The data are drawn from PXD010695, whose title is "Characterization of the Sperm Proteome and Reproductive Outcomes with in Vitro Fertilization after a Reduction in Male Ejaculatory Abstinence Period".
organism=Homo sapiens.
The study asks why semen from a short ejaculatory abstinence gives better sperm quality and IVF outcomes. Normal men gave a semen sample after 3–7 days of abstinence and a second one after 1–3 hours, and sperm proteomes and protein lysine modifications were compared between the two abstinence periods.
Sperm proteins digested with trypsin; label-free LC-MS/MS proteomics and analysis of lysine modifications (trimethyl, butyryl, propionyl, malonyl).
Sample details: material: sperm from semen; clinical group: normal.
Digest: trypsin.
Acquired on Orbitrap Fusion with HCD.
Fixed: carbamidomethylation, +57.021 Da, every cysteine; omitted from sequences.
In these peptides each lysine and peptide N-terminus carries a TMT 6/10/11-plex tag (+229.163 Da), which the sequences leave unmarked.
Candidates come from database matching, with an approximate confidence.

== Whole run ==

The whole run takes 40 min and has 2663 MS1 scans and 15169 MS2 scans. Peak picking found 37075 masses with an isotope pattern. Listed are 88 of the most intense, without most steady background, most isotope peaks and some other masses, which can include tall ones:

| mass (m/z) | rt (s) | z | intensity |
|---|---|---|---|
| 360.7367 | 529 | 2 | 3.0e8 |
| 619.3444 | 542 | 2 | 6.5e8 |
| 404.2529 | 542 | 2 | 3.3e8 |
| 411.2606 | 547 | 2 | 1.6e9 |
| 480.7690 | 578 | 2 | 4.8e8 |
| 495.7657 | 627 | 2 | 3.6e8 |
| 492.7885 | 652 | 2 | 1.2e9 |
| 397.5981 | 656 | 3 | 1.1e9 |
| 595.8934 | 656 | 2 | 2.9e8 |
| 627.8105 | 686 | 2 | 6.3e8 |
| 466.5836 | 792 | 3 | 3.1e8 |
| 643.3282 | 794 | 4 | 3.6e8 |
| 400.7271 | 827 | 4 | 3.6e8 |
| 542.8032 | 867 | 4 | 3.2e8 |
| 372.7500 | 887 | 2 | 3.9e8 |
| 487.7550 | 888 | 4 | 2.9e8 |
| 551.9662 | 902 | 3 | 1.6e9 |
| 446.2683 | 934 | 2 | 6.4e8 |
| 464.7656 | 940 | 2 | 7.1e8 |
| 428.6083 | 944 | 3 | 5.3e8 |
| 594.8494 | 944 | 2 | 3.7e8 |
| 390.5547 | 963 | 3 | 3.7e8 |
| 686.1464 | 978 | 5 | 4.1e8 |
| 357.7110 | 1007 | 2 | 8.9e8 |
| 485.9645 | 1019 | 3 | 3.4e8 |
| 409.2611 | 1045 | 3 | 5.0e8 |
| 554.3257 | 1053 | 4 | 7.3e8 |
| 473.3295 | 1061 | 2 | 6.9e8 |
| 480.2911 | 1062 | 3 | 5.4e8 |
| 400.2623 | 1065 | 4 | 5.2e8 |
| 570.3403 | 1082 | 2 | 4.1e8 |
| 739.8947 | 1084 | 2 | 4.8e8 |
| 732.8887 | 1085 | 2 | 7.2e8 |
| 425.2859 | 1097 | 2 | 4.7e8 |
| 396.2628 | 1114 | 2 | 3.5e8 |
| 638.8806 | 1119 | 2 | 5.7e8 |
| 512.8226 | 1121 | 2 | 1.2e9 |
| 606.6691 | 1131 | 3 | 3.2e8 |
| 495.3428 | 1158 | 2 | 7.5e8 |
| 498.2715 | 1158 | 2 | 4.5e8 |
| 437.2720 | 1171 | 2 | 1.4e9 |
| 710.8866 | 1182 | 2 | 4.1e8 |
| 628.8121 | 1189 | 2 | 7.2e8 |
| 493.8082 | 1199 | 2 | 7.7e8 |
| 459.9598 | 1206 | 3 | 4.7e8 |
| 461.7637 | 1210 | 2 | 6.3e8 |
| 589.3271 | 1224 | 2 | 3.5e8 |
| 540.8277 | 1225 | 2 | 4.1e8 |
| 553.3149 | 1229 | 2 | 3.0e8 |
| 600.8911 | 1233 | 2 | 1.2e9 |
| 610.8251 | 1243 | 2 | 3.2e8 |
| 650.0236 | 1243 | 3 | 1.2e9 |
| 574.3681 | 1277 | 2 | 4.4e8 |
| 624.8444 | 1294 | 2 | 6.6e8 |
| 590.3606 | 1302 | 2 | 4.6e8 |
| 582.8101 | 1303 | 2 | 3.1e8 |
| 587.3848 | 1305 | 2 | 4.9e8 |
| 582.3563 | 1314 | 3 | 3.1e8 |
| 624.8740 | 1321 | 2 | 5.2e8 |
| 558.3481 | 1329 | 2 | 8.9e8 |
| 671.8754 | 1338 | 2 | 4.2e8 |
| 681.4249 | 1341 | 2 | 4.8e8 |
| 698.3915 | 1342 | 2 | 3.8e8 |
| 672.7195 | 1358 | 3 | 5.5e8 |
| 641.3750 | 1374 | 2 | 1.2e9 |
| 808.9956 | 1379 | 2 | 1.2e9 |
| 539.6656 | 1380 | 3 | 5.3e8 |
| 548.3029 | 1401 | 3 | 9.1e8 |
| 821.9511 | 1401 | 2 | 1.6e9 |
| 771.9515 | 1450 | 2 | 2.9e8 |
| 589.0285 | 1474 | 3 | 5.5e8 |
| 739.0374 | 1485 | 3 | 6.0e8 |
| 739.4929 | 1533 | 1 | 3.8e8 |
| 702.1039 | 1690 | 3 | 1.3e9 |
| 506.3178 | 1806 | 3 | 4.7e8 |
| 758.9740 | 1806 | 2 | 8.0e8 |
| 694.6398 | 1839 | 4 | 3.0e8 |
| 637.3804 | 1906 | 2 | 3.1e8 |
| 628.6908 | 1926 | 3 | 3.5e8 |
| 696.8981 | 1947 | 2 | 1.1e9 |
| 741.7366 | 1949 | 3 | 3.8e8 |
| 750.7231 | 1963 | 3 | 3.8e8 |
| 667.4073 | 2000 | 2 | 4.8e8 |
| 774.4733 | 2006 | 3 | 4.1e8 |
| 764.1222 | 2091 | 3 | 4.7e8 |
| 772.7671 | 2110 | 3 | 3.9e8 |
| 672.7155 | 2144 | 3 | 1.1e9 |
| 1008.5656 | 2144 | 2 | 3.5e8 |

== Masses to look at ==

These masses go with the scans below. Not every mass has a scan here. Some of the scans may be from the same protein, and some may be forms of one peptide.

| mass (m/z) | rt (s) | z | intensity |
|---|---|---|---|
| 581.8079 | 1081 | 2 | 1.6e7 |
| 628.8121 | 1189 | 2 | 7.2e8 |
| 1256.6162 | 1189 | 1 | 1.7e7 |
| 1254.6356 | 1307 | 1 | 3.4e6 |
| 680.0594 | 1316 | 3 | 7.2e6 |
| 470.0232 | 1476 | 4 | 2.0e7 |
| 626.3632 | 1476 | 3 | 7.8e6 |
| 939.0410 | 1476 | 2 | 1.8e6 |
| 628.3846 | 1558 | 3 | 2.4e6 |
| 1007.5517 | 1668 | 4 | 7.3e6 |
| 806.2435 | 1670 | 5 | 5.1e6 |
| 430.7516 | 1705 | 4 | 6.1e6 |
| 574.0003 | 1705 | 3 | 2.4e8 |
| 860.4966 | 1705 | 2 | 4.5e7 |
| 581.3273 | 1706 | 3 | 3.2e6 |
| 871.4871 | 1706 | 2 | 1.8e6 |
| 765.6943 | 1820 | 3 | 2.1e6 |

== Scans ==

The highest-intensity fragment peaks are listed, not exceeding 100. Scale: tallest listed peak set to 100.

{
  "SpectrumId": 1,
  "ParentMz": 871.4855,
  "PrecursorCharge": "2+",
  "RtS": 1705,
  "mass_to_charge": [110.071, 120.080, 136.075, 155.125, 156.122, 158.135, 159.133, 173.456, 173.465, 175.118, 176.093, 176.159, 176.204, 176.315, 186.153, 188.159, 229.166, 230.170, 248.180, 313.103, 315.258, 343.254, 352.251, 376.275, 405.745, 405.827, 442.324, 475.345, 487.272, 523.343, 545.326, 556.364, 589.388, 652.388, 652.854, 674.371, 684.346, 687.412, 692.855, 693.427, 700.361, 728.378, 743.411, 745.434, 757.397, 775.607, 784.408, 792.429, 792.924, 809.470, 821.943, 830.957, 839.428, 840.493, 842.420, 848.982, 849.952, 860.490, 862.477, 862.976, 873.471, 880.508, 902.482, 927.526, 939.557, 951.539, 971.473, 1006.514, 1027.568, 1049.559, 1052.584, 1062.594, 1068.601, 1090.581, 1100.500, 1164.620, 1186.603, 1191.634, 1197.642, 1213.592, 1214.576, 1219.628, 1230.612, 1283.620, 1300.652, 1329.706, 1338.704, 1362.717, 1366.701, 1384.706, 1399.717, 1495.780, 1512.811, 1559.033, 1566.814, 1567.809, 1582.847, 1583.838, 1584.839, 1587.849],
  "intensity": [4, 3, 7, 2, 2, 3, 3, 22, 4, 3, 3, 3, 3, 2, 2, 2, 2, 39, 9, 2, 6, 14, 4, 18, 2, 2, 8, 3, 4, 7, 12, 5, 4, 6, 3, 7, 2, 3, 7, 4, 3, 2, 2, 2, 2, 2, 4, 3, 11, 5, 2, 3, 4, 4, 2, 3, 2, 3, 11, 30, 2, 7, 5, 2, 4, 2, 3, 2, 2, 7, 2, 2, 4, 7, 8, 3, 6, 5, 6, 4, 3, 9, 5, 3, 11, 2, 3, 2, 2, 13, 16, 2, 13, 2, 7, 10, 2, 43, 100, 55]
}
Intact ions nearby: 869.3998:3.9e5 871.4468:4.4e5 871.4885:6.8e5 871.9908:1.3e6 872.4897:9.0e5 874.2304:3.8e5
Proposed sequence: LVNHFVEEFK + a sodium ion in place of a proton (+21.982 Da) (site open) (fairly confident)
Protein: Heat shock 70 kDa protein 1A (HSPA1A, P0DMV8)
Peak identities:
mz,ion
110.071,imm(H)
120.080,imm(F)
230.170,intact tag
315.258,a1
343.254,b1
376.275,y1
442.324,b2
523.343,y2
556.364,b3
652.388,y3
693.427,b4
700.361,y9(2+)
840.493,b5
862.477,precursor-H2O(2+)
862.976,precursor-NH3(2+)
902.482,y5
939.557,b6
1049.559,y6
1062.594,a7
1090.581,b7
1186.603,y7
1191.634,a8
1219.628,b8
1283.620,y8-NH3
1300.652,y8
1338.704,a9
1366.701,b9
1399.717,y9

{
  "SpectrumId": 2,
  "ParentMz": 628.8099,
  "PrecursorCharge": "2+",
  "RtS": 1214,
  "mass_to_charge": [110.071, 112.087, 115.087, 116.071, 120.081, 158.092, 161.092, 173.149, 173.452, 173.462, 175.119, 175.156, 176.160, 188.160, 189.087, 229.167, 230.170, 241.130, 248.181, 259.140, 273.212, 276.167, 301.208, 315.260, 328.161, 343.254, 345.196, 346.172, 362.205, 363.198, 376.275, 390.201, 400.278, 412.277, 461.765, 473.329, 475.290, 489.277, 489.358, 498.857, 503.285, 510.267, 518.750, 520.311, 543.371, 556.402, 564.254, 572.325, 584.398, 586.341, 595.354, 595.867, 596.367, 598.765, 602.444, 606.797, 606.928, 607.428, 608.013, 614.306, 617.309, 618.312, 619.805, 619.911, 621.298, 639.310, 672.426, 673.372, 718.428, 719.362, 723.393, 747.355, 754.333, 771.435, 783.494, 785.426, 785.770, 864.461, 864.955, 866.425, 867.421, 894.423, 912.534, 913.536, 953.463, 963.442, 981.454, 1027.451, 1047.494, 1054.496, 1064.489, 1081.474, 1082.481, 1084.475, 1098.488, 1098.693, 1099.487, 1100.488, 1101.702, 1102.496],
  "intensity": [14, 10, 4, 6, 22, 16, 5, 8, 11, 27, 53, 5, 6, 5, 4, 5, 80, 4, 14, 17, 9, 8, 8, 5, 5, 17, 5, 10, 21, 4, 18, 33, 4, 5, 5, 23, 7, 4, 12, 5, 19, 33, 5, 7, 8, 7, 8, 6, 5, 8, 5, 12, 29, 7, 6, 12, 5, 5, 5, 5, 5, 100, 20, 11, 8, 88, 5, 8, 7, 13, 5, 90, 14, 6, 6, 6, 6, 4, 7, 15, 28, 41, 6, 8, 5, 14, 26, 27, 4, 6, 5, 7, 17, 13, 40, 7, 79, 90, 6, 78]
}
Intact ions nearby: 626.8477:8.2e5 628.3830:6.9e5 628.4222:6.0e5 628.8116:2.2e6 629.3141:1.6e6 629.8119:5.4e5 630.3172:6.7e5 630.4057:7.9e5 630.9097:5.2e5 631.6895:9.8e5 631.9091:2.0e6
Proposed sequence: CIDEFSTR (confident)
Protein: Outer dense fiber protein 1 (ODF1, Q14990)
Peak identities:
mz,ion
112.087,imm(R-NH3)
120.081,imm(F)
158.092,y1-NH3
161.092,int(ST-CO)
175.119,y1
189.087,int(ST)
230.170,intact tag
259.140,y2-NH3
276.167,y2
346.172,y3-NH3
362.205,a1
363.198,y3
390.201,b1
475.290,a2
503.285,b2
510.267,y4
618.312,b3
619.805,precursor-H2O(2+)
621.298,y5-H2O
639.310,y5
719.362,a4
747.355,b4
754.333,y6
866.425,a5
867.421,y7
894.423,b5
953.463,a6
963.442,b6-H2O
981.454,b6
1064.489,b7-H2O

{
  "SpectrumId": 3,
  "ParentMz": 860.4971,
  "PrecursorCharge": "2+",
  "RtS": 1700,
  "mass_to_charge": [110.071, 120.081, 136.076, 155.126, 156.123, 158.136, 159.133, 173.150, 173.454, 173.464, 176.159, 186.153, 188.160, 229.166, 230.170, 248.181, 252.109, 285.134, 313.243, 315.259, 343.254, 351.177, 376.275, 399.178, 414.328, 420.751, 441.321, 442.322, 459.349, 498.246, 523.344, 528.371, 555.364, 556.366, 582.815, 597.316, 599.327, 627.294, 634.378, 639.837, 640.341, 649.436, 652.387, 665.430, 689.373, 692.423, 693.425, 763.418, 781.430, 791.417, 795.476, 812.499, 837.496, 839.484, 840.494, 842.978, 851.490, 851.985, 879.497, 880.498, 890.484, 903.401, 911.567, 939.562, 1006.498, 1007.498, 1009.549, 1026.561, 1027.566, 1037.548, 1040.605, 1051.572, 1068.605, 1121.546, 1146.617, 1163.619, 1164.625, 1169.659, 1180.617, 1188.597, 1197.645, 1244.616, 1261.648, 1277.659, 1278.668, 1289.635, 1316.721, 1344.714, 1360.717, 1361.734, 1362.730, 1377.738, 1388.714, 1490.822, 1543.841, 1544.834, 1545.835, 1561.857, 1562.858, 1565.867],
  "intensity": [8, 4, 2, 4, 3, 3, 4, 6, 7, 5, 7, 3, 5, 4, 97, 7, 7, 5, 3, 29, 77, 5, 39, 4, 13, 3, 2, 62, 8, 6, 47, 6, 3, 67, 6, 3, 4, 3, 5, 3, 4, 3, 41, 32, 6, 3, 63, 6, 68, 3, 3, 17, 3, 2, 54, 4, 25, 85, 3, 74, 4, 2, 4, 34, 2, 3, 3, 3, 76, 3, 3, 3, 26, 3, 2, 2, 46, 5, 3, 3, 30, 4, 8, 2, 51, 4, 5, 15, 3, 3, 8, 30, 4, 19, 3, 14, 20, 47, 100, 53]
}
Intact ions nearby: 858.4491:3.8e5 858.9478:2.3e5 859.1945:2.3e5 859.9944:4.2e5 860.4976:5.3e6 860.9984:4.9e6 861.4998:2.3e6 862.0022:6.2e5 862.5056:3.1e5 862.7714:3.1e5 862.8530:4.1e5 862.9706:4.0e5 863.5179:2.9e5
Relative to scan 1, this peptide measures about 21.98 Da lighter. The peaks in common include scan 1's b2, b3, b4, b5, b6, y1, y2 and y3. Moved by the same mass: scan 1's b7 to 1068.605, b8 to 1197.645, b9 to 1344.714, y5 to 880.498, y6 to 1027.566.
Proposed sequence: LVNHFVEEFK (confident)
Protein: Heat shock 70 kDa protein 1A (HSPA1A, P0DMV8)
Peak identities:
mz,ion
110.071,imm(H)
120.081,imm(F)
230.170,intact tag
252.109,int(NH)
285.134,int(HF)
315.259,a1
343.254,b1
351.177,int(VNH)
376.275,y1
399.178,int(NHF)
414.328,a2
420.751,b5(2+)
442.322,b2
498.246,int(VNHF)
523.344,y2
528.371,a3
556.366,b3
582.815,y7(2+)
599.327,b8(2+)
634.378,y3-H2O
639.837,y8(2+)
640.341,y8(2+)+i
652.387,y3
665.430,a4
689.373,y9(2+)
693.425,b4
763.418,y4-H2O
781.430,y4
812.499,a5
840.494,b5
851.490,precursor-H2O(2+)
851.985,precursor-NH3(2+)
880.498,y5
911.567,a6
939.562,b6
1009.549,y6-H2O
1027.566,y6
1040.605,a7
1051.572,b7-NH3
1068.605,b7
1146.617,y7-H2O
1164.625,y7
1169.659,a8
1180.617,b8-NH3
1197.645,b8
1261.648,y8-NH3
1278.668,y8
1316.721,a9
1344.714,b9
1360.717,y9-NH3
1377.738,y9

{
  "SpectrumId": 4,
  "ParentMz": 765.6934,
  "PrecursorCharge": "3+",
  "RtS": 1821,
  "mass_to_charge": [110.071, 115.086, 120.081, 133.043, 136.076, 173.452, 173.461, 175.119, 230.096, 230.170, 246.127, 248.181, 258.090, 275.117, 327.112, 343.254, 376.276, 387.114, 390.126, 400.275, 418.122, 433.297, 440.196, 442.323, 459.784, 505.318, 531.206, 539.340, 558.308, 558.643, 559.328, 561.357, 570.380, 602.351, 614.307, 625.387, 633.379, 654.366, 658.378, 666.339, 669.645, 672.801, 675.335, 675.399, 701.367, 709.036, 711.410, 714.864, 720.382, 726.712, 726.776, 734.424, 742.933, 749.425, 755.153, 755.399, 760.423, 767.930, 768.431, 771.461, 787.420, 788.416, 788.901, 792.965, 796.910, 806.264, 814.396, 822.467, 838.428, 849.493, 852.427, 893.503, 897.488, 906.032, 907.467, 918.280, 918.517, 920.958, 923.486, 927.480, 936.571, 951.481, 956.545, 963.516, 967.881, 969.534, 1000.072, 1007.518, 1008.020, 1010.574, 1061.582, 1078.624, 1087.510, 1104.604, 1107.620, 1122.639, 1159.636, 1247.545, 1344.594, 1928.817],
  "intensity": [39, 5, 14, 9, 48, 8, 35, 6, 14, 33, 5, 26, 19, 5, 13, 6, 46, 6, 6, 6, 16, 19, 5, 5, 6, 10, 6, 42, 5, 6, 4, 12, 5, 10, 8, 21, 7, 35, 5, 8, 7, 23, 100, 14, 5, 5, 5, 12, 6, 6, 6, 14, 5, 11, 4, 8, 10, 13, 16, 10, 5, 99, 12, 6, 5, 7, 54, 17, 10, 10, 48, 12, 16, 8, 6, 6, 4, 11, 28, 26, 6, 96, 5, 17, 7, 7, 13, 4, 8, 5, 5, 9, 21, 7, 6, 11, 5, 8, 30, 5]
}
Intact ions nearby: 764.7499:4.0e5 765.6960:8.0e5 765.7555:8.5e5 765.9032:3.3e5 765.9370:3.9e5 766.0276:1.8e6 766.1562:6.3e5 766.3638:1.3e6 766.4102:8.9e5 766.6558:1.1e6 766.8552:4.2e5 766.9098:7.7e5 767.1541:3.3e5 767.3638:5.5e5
Proposed sequence: GLCDLYPCCLCDYK (confident)
Protein: Outer dense fiber protein 1 (ODF1, Q14990)
Peak identities:
mz,ion
133.043,imm(C(cam))
136.076,imm(Y)
230.096,int(PC-CO)
230.170,intact tag
258.090,int(PC)
376.276,y1
400.275,b2
418.122,int(PCC)
531.206,int(PCCL)
539.340,y2
654.366,y3
672.801,y8(2+)
675.335,b4
760.423,a5
788.416,b5
806.264,int(PCCLCD)
814.396,y4
923.486,a6
927.480,y5
951.481,b6
1087.510,y6
1247.545,y7
1344.594,y8

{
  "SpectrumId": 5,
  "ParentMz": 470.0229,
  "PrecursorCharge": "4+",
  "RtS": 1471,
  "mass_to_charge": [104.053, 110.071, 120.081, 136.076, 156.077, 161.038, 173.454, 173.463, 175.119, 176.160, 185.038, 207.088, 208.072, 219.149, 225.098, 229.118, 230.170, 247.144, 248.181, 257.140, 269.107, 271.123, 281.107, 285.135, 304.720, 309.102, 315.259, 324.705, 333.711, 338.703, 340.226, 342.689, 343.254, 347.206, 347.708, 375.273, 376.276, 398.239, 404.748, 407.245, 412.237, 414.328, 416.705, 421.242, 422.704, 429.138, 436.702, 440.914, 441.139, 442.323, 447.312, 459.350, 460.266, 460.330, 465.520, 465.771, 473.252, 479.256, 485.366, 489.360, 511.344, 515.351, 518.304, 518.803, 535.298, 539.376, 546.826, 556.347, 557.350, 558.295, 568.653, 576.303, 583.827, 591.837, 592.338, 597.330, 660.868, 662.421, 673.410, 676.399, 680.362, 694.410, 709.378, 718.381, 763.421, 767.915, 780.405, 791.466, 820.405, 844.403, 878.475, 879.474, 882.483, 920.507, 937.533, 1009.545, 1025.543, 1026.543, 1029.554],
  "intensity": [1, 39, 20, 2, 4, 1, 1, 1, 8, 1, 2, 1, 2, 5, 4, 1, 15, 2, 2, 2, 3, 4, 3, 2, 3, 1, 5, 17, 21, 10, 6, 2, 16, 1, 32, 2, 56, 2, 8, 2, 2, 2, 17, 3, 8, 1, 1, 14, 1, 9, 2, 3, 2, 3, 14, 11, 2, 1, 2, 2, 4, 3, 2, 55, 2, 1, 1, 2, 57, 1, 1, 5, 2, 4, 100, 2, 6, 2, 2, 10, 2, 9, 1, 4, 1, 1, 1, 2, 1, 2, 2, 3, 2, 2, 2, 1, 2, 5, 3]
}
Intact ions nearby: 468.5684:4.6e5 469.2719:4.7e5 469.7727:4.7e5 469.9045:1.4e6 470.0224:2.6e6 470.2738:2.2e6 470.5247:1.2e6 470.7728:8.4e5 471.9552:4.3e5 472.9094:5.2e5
Compared with scan 3, the neutral mass is about 157.08 Da heavier. Recurring here: scan 3's b1 and b2. Moved by the same mass, divided by the ion's charge: that scan's y8(2+) to 718.381 (y9(2+) here), y9(2+) to 767.915 (y10(2+) here).
Proposed sequence: LVN[Deamidated]HFVEEFKR (confident)
Protein: Heat shock 70 kDa protein 1A (HSPA1A, P0DMV8)
Peak identities:
mz,ion
110.071,imm(H)
120.081,imm(F)
175.119,y1
219.149,int(FV-CO)
229.118,int(VE)
230.170,intact tag
247.144,int(FV)
257.140,int(HF-CO)
285.135,int(HF)
315.259,a1
338.703,b4-H2O(2+)
340.226,y3(2+)
343.254,b1
347.708,b4(2+)
404.748,y4(2+)
412.237,b5-H2O(2+)
414.328,a2
421.242,b5(2+)
440.914,y8(3+)
442.323,b2
460.266,y5-H2O(2+)
465.520,precursor-H2O(4+)
465.771,precursor-NH3(4+)
479.256,y9(3+)
515.351,y2-NH3
518.803,y6(2+)
535.298,b7(2+)
557.350,b3
583.827,y7-NH3(2+)
592.338,y7(2+)
660.868,y8(2+)
662.421,y3-NH3
676.399,b4-H2O
694.410,b4
709.378,y9-H2O(2+)
718.381,y9(2+)
763.421,int(EEFK)
767.915,y10(2+)
791.466,y4-NH3
920.507,y5-NH3
937.533,y5

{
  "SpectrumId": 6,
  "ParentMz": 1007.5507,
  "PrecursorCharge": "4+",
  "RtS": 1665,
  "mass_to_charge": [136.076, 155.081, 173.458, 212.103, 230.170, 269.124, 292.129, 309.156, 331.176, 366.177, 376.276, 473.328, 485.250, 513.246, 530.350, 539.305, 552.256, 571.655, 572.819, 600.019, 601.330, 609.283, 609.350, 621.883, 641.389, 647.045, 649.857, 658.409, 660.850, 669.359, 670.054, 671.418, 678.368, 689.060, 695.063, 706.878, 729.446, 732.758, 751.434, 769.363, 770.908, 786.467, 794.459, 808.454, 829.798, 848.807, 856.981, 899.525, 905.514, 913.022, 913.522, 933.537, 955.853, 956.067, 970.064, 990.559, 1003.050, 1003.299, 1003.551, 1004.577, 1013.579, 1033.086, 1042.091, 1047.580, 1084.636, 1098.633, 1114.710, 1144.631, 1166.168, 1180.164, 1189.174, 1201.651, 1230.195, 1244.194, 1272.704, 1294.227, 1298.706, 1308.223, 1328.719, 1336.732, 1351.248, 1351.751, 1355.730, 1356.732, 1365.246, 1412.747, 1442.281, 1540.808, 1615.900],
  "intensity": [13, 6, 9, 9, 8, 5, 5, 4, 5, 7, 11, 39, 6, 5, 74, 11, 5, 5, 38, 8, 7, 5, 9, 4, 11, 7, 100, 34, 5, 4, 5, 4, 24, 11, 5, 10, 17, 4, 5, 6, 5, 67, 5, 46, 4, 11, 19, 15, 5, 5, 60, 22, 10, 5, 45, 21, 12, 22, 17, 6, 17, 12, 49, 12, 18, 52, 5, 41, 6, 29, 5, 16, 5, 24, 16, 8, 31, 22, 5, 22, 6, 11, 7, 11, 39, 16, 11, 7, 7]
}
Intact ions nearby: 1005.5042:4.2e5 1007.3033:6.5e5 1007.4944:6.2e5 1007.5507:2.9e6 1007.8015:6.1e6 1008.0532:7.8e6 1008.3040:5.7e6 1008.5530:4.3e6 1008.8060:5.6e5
Proposed sequence: RKELEQVCNPIISGLYQGAGGPGPGGFGAQGPK (confident)
Protein: Heat shock 70 kDa protein 1A (HSPA1A, P0DMV8)
Peak identities:
mz,ion
136.076,imm(Y)
155.081,int(GP)
212.103,int(NP)
230.170,intact tag
269.124,int(GGPG)
292.129,int(YQ)
309.156,int(GPGP)
366.177,int(PGPGG)
376.276,y1
473.328,y2
513.246,int(PGPGGF)
530.350,y3
539.305,b9(3+)
571.655,b10(3+)
572.819,y10(2+)
601.330,y11(2+)
609.350,b11(3+)
621.883,b6(2+)
647.045,b12(3+)
649.857,y12(2+)
658.409,y4
671.418,b7(2+)
678.368,y13(2+)
695.063,b14(3+)
706.878,y14(2+)
729.446,y5
732.758,b15(3+)
751.434,b8(2+)
770.908,y16(2+)
786.467,y6
808.454,b9(2+)
829.798,b17(3+)
848.807,b18(3+)
856.981,b10(2+)
913.522,b11(2+)
933.537,y7
970.064,b12(2+)
990.559,y8
1003.050,precursor-H2O(4+)
1003.299,precursor-NH3(4+)
1003.551,precursor-NH3(4+)+i
1004.577,b13-H2O(2+)
1013.579,b13(2+)
1033.086,b14-H2O(2+)
1042.091,b14(2+)
1047.580,y9
1098.633,b15(2+)
1144.631,y10
1180.164,b16(2+)
1201.651,y11
1244.194,b17(2+)
1272.704,b18(2+)
1298.706,y12
1308.223,b19(2+)
1336.732,b20(2+)
1355.730,y13
1356.732,b21-NH3(2+)
1365.246,b21(2+)
1412.747,y14
1442.281,b23(2+)
1540.808,y16
1615.900,b9

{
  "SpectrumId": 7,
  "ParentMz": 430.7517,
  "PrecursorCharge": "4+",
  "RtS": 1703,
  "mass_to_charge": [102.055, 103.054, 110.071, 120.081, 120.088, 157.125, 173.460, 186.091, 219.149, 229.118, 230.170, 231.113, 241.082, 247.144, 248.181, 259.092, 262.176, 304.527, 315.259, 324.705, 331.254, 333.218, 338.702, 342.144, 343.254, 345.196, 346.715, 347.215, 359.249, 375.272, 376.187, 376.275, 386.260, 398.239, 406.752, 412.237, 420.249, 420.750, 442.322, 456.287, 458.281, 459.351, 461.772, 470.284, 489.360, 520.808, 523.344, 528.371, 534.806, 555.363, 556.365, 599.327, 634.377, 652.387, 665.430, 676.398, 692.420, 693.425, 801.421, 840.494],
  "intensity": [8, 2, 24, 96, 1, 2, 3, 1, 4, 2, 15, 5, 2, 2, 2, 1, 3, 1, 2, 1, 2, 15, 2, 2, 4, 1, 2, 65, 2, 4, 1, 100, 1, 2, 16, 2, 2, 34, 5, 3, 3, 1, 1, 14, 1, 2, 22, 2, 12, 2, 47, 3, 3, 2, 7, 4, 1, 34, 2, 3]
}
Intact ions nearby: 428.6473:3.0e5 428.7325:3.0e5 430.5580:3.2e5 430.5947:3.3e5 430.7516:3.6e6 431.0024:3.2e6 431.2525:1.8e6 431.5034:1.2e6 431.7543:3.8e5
Same neutral mass as scan 3, at another charge and at about the same time. The peaks in common include that scan's b3, b4, b5, b5(2+), b8(2+), y1, y2 and y3.
Proposed sequence: LVNHFVEEFK (confident)
Protein: Heat shock 70 kDa protein 1A (HSPA1A, P0DMV8)
Peak identities:
mz,ion
102.055,imm(E)
110.071,imm(H)
120.081,imm(F)
219.149,int(FV-CO)
229.118,int(VE)
230.170,intact tag
241.082,int(EE-H2O)
247.144,int(FV)
259.092,int(EE)
262.176,y2(2+)
315.259,a1
338.702,b4-NH3(2+)
343.254,b1
347.215,b4(2+)
359.249,y1-NH3
376.187,int(FVE)
376.275,y1
412.237,b5-NH3(2+)
420.750,b5(2+)
442.322,b2
461.772,b6-NH3(2+)
470.284,b6(2+)
523.344,y2
528.371,a3
534.806,b7(2+)
556.365,b3
599.327,b8(2+)
634.377,y3-H2O
652.387,y3
665.430,a4
676.398,b4-NH3
693.425,b4
840.494,b5

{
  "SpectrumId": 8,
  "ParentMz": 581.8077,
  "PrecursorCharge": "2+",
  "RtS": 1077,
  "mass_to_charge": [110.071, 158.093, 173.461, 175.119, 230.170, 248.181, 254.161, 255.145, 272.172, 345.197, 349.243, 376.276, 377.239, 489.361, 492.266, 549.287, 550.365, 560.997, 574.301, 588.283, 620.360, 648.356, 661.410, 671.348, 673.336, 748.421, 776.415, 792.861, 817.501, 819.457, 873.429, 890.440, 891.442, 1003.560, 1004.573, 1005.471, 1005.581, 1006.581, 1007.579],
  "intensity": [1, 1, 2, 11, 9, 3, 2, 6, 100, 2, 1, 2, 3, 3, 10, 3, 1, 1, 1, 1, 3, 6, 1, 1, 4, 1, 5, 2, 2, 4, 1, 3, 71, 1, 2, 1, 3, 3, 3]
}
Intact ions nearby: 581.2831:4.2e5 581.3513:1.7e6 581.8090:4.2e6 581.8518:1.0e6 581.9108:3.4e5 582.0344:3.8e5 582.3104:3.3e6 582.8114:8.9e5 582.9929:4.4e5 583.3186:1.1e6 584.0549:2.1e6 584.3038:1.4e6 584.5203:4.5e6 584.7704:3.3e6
Proposed sequence: FDGVQDPR (confident)
Protein: Membrane-associated progesterone receptor component 1 (PGRMC1, O00264)
Peak identities:
mz,ion
158.093,y1-NH3
175.119,y1
230.170,intact tag
254.161,y2-H2O
255.145,y2-NH3
272.172,y2
349.243,a1
377.239,b1
492.266,b2
549.287,b3
620.360,a4
648.356,b4
671.348,y6
748.421,a5
776.415,b5
873.429,b6-H2O
891.442,b6

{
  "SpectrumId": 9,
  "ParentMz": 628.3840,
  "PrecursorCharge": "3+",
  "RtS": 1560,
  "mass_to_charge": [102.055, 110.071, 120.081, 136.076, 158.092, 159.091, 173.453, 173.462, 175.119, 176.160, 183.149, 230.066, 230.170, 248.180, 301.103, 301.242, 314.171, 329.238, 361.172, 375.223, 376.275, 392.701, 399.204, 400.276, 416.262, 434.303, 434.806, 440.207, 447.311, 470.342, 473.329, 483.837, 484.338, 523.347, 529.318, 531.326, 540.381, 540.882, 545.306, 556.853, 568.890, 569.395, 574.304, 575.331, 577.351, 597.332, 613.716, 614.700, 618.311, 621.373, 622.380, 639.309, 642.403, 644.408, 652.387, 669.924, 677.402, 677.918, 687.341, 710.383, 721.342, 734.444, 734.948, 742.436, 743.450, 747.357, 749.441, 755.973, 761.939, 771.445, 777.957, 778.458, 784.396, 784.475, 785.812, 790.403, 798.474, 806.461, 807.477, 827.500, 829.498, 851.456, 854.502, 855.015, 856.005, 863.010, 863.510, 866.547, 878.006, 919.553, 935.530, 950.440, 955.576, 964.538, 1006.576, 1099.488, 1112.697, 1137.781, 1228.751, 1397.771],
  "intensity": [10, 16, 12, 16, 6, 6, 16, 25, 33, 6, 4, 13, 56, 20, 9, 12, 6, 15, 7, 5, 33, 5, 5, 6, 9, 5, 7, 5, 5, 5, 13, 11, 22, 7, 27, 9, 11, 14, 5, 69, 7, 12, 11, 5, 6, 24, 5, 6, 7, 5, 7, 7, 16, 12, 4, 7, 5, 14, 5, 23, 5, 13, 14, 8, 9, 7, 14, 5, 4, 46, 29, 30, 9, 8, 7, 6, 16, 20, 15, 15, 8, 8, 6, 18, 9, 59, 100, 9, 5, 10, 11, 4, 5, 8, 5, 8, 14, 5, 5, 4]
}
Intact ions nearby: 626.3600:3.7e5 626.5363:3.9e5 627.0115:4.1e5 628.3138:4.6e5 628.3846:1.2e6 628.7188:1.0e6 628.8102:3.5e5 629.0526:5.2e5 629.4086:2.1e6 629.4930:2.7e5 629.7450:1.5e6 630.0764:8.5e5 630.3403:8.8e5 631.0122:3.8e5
Proposed sequence: VAELEPLKEQLR (confident)
Protein: Calcium-binding and coiled-coil domain-containing protein 1 (CALCOCO1, Q9P1Z2)
Peak identities:
mz,ion
102.055,imm(E)
158.092,y1-NH3
175.119,y1
230.170,intact tag
301.242,a1
314.171,int(AEL)
329.238,b1
400.276,b2
416.262,y3
529.318,b3
545.306,y4
556.853,y7(2+)
621.373,y8(2+)
622.380,precursor-H2O(3+)
642.403,b4
669.924,b8(2+)
677.918,y9(2+)
734.444,b9(2+)
734.948,b9(2+)+i
742.436,y10(2+)
743.450,a5
771.445,b5
777.957,y11(2+)
778.458,y11(2+)+i
798.474,b10(2+)
855.015,b11(2+)
1112.697,y7

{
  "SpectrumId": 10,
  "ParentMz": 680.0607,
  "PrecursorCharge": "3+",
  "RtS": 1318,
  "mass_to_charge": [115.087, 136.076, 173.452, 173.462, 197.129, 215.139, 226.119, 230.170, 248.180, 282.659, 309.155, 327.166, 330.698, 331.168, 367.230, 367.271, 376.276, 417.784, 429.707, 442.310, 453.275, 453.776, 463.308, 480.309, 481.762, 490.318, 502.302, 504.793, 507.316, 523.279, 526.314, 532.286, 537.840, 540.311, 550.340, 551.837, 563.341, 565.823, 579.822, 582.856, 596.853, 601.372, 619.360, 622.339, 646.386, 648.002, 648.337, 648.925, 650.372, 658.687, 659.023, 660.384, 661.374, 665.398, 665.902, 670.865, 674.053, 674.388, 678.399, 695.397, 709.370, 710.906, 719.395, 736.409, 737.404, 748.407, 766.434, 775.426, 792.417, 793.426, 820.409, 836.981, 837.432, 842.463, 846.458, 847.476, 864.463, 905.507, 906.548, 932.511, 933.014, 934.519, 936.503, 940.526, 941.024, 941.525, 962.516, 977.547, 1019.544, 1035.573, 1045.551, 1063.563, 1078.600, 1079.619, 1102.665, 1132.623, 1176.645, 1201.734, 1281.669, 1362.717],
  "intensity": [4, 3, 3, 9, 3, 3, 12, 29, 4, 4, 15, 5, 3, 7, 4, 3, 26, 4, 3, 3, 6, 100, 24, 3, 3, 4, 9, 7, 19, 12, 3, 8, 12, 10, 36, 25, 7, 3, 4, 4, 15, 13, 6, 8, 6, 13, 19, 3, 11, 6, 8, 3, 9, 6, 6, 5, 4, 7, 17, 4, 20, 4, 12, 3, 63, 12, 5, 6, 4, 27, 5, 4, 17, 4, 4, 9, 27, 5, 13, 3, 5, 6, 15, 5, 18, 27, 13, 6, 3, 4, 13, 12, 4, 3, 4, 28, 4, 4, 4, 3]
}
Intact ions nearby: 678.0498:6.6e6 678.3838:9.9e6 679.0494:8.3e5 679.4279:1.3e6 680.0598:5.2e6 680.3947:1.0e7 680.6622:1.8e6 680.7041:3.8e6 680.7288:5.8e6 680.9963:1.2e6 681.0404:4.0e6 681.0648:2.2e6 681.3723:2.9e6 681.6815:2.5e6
Proposed sequence: KFGDPVVQSDMK (confident)
Protein: Heat shock 70 kDa protein 1A (HSPA1A, P0DMV8)
Peak identities:
mz,ion
230.170,intact tag
376.276,y1
453.776,b4(2+)
502.302,b5(2+)
507.316,y2
551.837,b6(2+)
601.372,b7(2+)
622.339,y3
665.398,b8(2+)
665.902,b8(2+)+i
674.053,precursor-H2O(3+)
674.388,precursor-NH3(3+)
709.370,y4
766.434,b10(2+)
820.409,y5-NH3
837.432,y5
906.548,b4
936.503,y6
1035.573,y7
1102.665,b6
1132.623,y8
1201.734,b7

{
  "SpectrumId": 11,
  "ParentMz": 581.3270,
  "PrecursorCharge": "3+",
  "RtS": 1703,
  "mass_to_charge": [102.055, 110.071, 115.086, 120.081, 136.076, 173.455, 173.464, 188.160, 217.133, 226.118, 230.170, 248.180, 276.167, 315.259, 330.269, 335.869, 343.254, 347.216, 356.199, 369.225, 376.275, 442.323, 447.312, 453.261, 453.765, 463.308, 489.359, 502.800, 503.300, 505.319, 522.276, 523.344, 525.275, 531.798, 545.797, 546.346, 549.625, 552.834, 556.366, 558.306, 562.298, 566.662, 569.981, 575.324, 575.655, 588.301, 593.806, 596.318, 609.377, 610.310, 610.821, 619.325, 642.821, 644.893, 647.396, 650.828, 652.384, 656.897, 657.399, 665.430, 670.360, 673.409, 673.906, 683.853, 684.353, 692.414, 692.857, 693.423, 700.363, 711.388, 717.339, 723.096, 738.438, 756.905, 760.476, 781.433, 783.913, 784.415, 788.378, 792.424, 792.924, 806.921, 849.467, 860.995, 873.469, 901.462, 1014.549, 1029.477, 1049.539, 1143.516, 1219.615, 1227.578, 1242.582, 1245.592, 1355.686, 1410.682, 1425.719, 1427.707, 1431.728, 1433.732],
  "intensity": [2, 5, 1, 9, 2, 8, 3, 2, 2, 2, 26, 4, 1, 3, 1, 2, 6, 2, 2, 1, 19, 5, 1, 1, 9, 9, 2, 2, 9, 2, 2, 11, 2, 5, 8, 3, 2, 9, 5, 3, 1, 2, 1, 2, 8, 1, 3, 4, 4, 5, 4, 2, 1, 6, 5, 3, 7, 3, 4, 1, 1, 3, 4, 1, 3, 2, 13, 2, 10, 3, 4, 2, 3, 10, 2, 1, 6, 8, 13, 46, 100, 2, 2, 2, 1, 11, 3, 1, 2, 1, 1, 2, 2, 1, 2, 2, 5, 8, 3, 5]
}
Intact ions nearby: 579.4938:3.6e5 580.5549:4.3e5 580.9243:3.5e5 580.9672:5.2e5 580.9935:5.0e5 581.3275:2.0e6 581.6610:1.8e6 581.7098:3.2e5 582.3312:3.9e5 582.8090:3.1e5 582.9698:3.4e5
The same neutral mass as scan 1, at another charge and at about the same time. Recurring here: scan 1's b3, b4, b8, y1, y2, y3, y6 and y9(2+).
Proposed sequence: LVNHFVEEFK with a sodium ion in place of a proton (+21.982 Da); the site is not settled (fairly confident)
Protein: Heat shock 70 kDa protein 1A (HSPA1A, P0DMV8)
Peak identities:
mz,ion
102.055,imm(E)
110.071,imm(H)
120.081,imm(F)
230.170,intact tag
315.259,a1
343.254,b1
347.216,b4(2+)
376.275,y1
442.323,b2
523.344,y2
525.275,y6(2+)
545.797,b7(2+)
556.366,b3
575.324,precursor-H2O(3+)
575.655,precursor-NH3(3+)
593.806,y7(2+)
610.310,b8(2+)
650.828,y8(2+)
652.384,y3
665.430,a4
683.853,b9(2+)
693.423,b4
700.363,y9(2+)
1049.539,y6
1219.615,b8

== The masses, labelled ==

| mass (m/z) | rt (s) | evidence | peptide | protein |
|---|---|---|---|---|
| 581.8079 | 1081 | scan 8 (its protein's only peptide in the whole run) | FDGVQDPR | PGRMC1 (rests on one peptide) |
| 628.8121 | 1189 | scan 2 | CIDEFSTR | ODF1 |
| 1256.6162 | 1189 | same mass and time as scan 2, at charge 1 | CIDEFSTR | ODF1 |
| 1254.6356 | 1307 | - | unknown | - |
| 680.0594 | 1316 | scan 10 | KFGDPVVQSDMK | HSPA1A |
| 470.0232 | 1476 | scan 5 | LVN[Deamidated]HFVEEFKR | HSPA1A |
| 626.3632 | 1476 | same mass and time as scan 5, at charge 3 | LVN[Deamidated]HFVEEFKR | HSPA1A |
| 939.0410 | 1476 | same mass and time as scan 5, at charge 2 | LVN[Deamidated]HFVEEFKR | HSPA1A |
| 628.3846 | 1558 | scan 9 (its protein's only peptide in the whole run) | VAELEPLKEQLR | CALCOCO1 (rests on one peptide) |
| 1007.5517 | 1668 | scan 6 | RKELEQVCNPIISGLYQGAGGPGPGGFGAQGPK | HSPA1A |
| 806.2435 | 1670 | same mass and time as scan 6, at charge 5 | RKELEQVCNPIISGLYQGAGGPGPGGFGAQGPK | HSPA1A |
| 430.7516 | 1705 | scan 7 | LVNHFVEEFK | HSPA1A |
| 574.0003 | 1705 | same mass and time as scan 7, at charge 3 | LVNHFVEEFK | HSPA1A |
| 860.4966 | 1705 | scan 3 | LVNHFVEEFK | HSPA1A |
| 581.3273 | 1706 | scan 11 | LVNHFVEEFK and a sodium ion in place of a proton (+21.982 Da), position not fixed by the fragments | HSPA1A |
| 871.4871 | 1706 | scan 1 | LVNHFVEEFK with a sodium ion in place of a proton (+21.982 Da); the site is not settled | HSPA1A |
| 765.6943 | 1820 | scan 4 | GLCDLYPCCLCDYK | ODF1 |

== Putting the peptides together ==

- Scans 1, 3, 5, 6, 7, 10 and 11: 4 peptides of Heat shock 70 kDa protein 1A (HSPA1A, P0DMV8). These scans cover residues 77-88, 237-247 and 596-628 of its 641 residues.
- Scans 2 and 4: 2 peptides of Outer dense fiber protein 1 (ODF1, Q14990). These scans cover residues 27-34 and 66-79 of its 250 residues.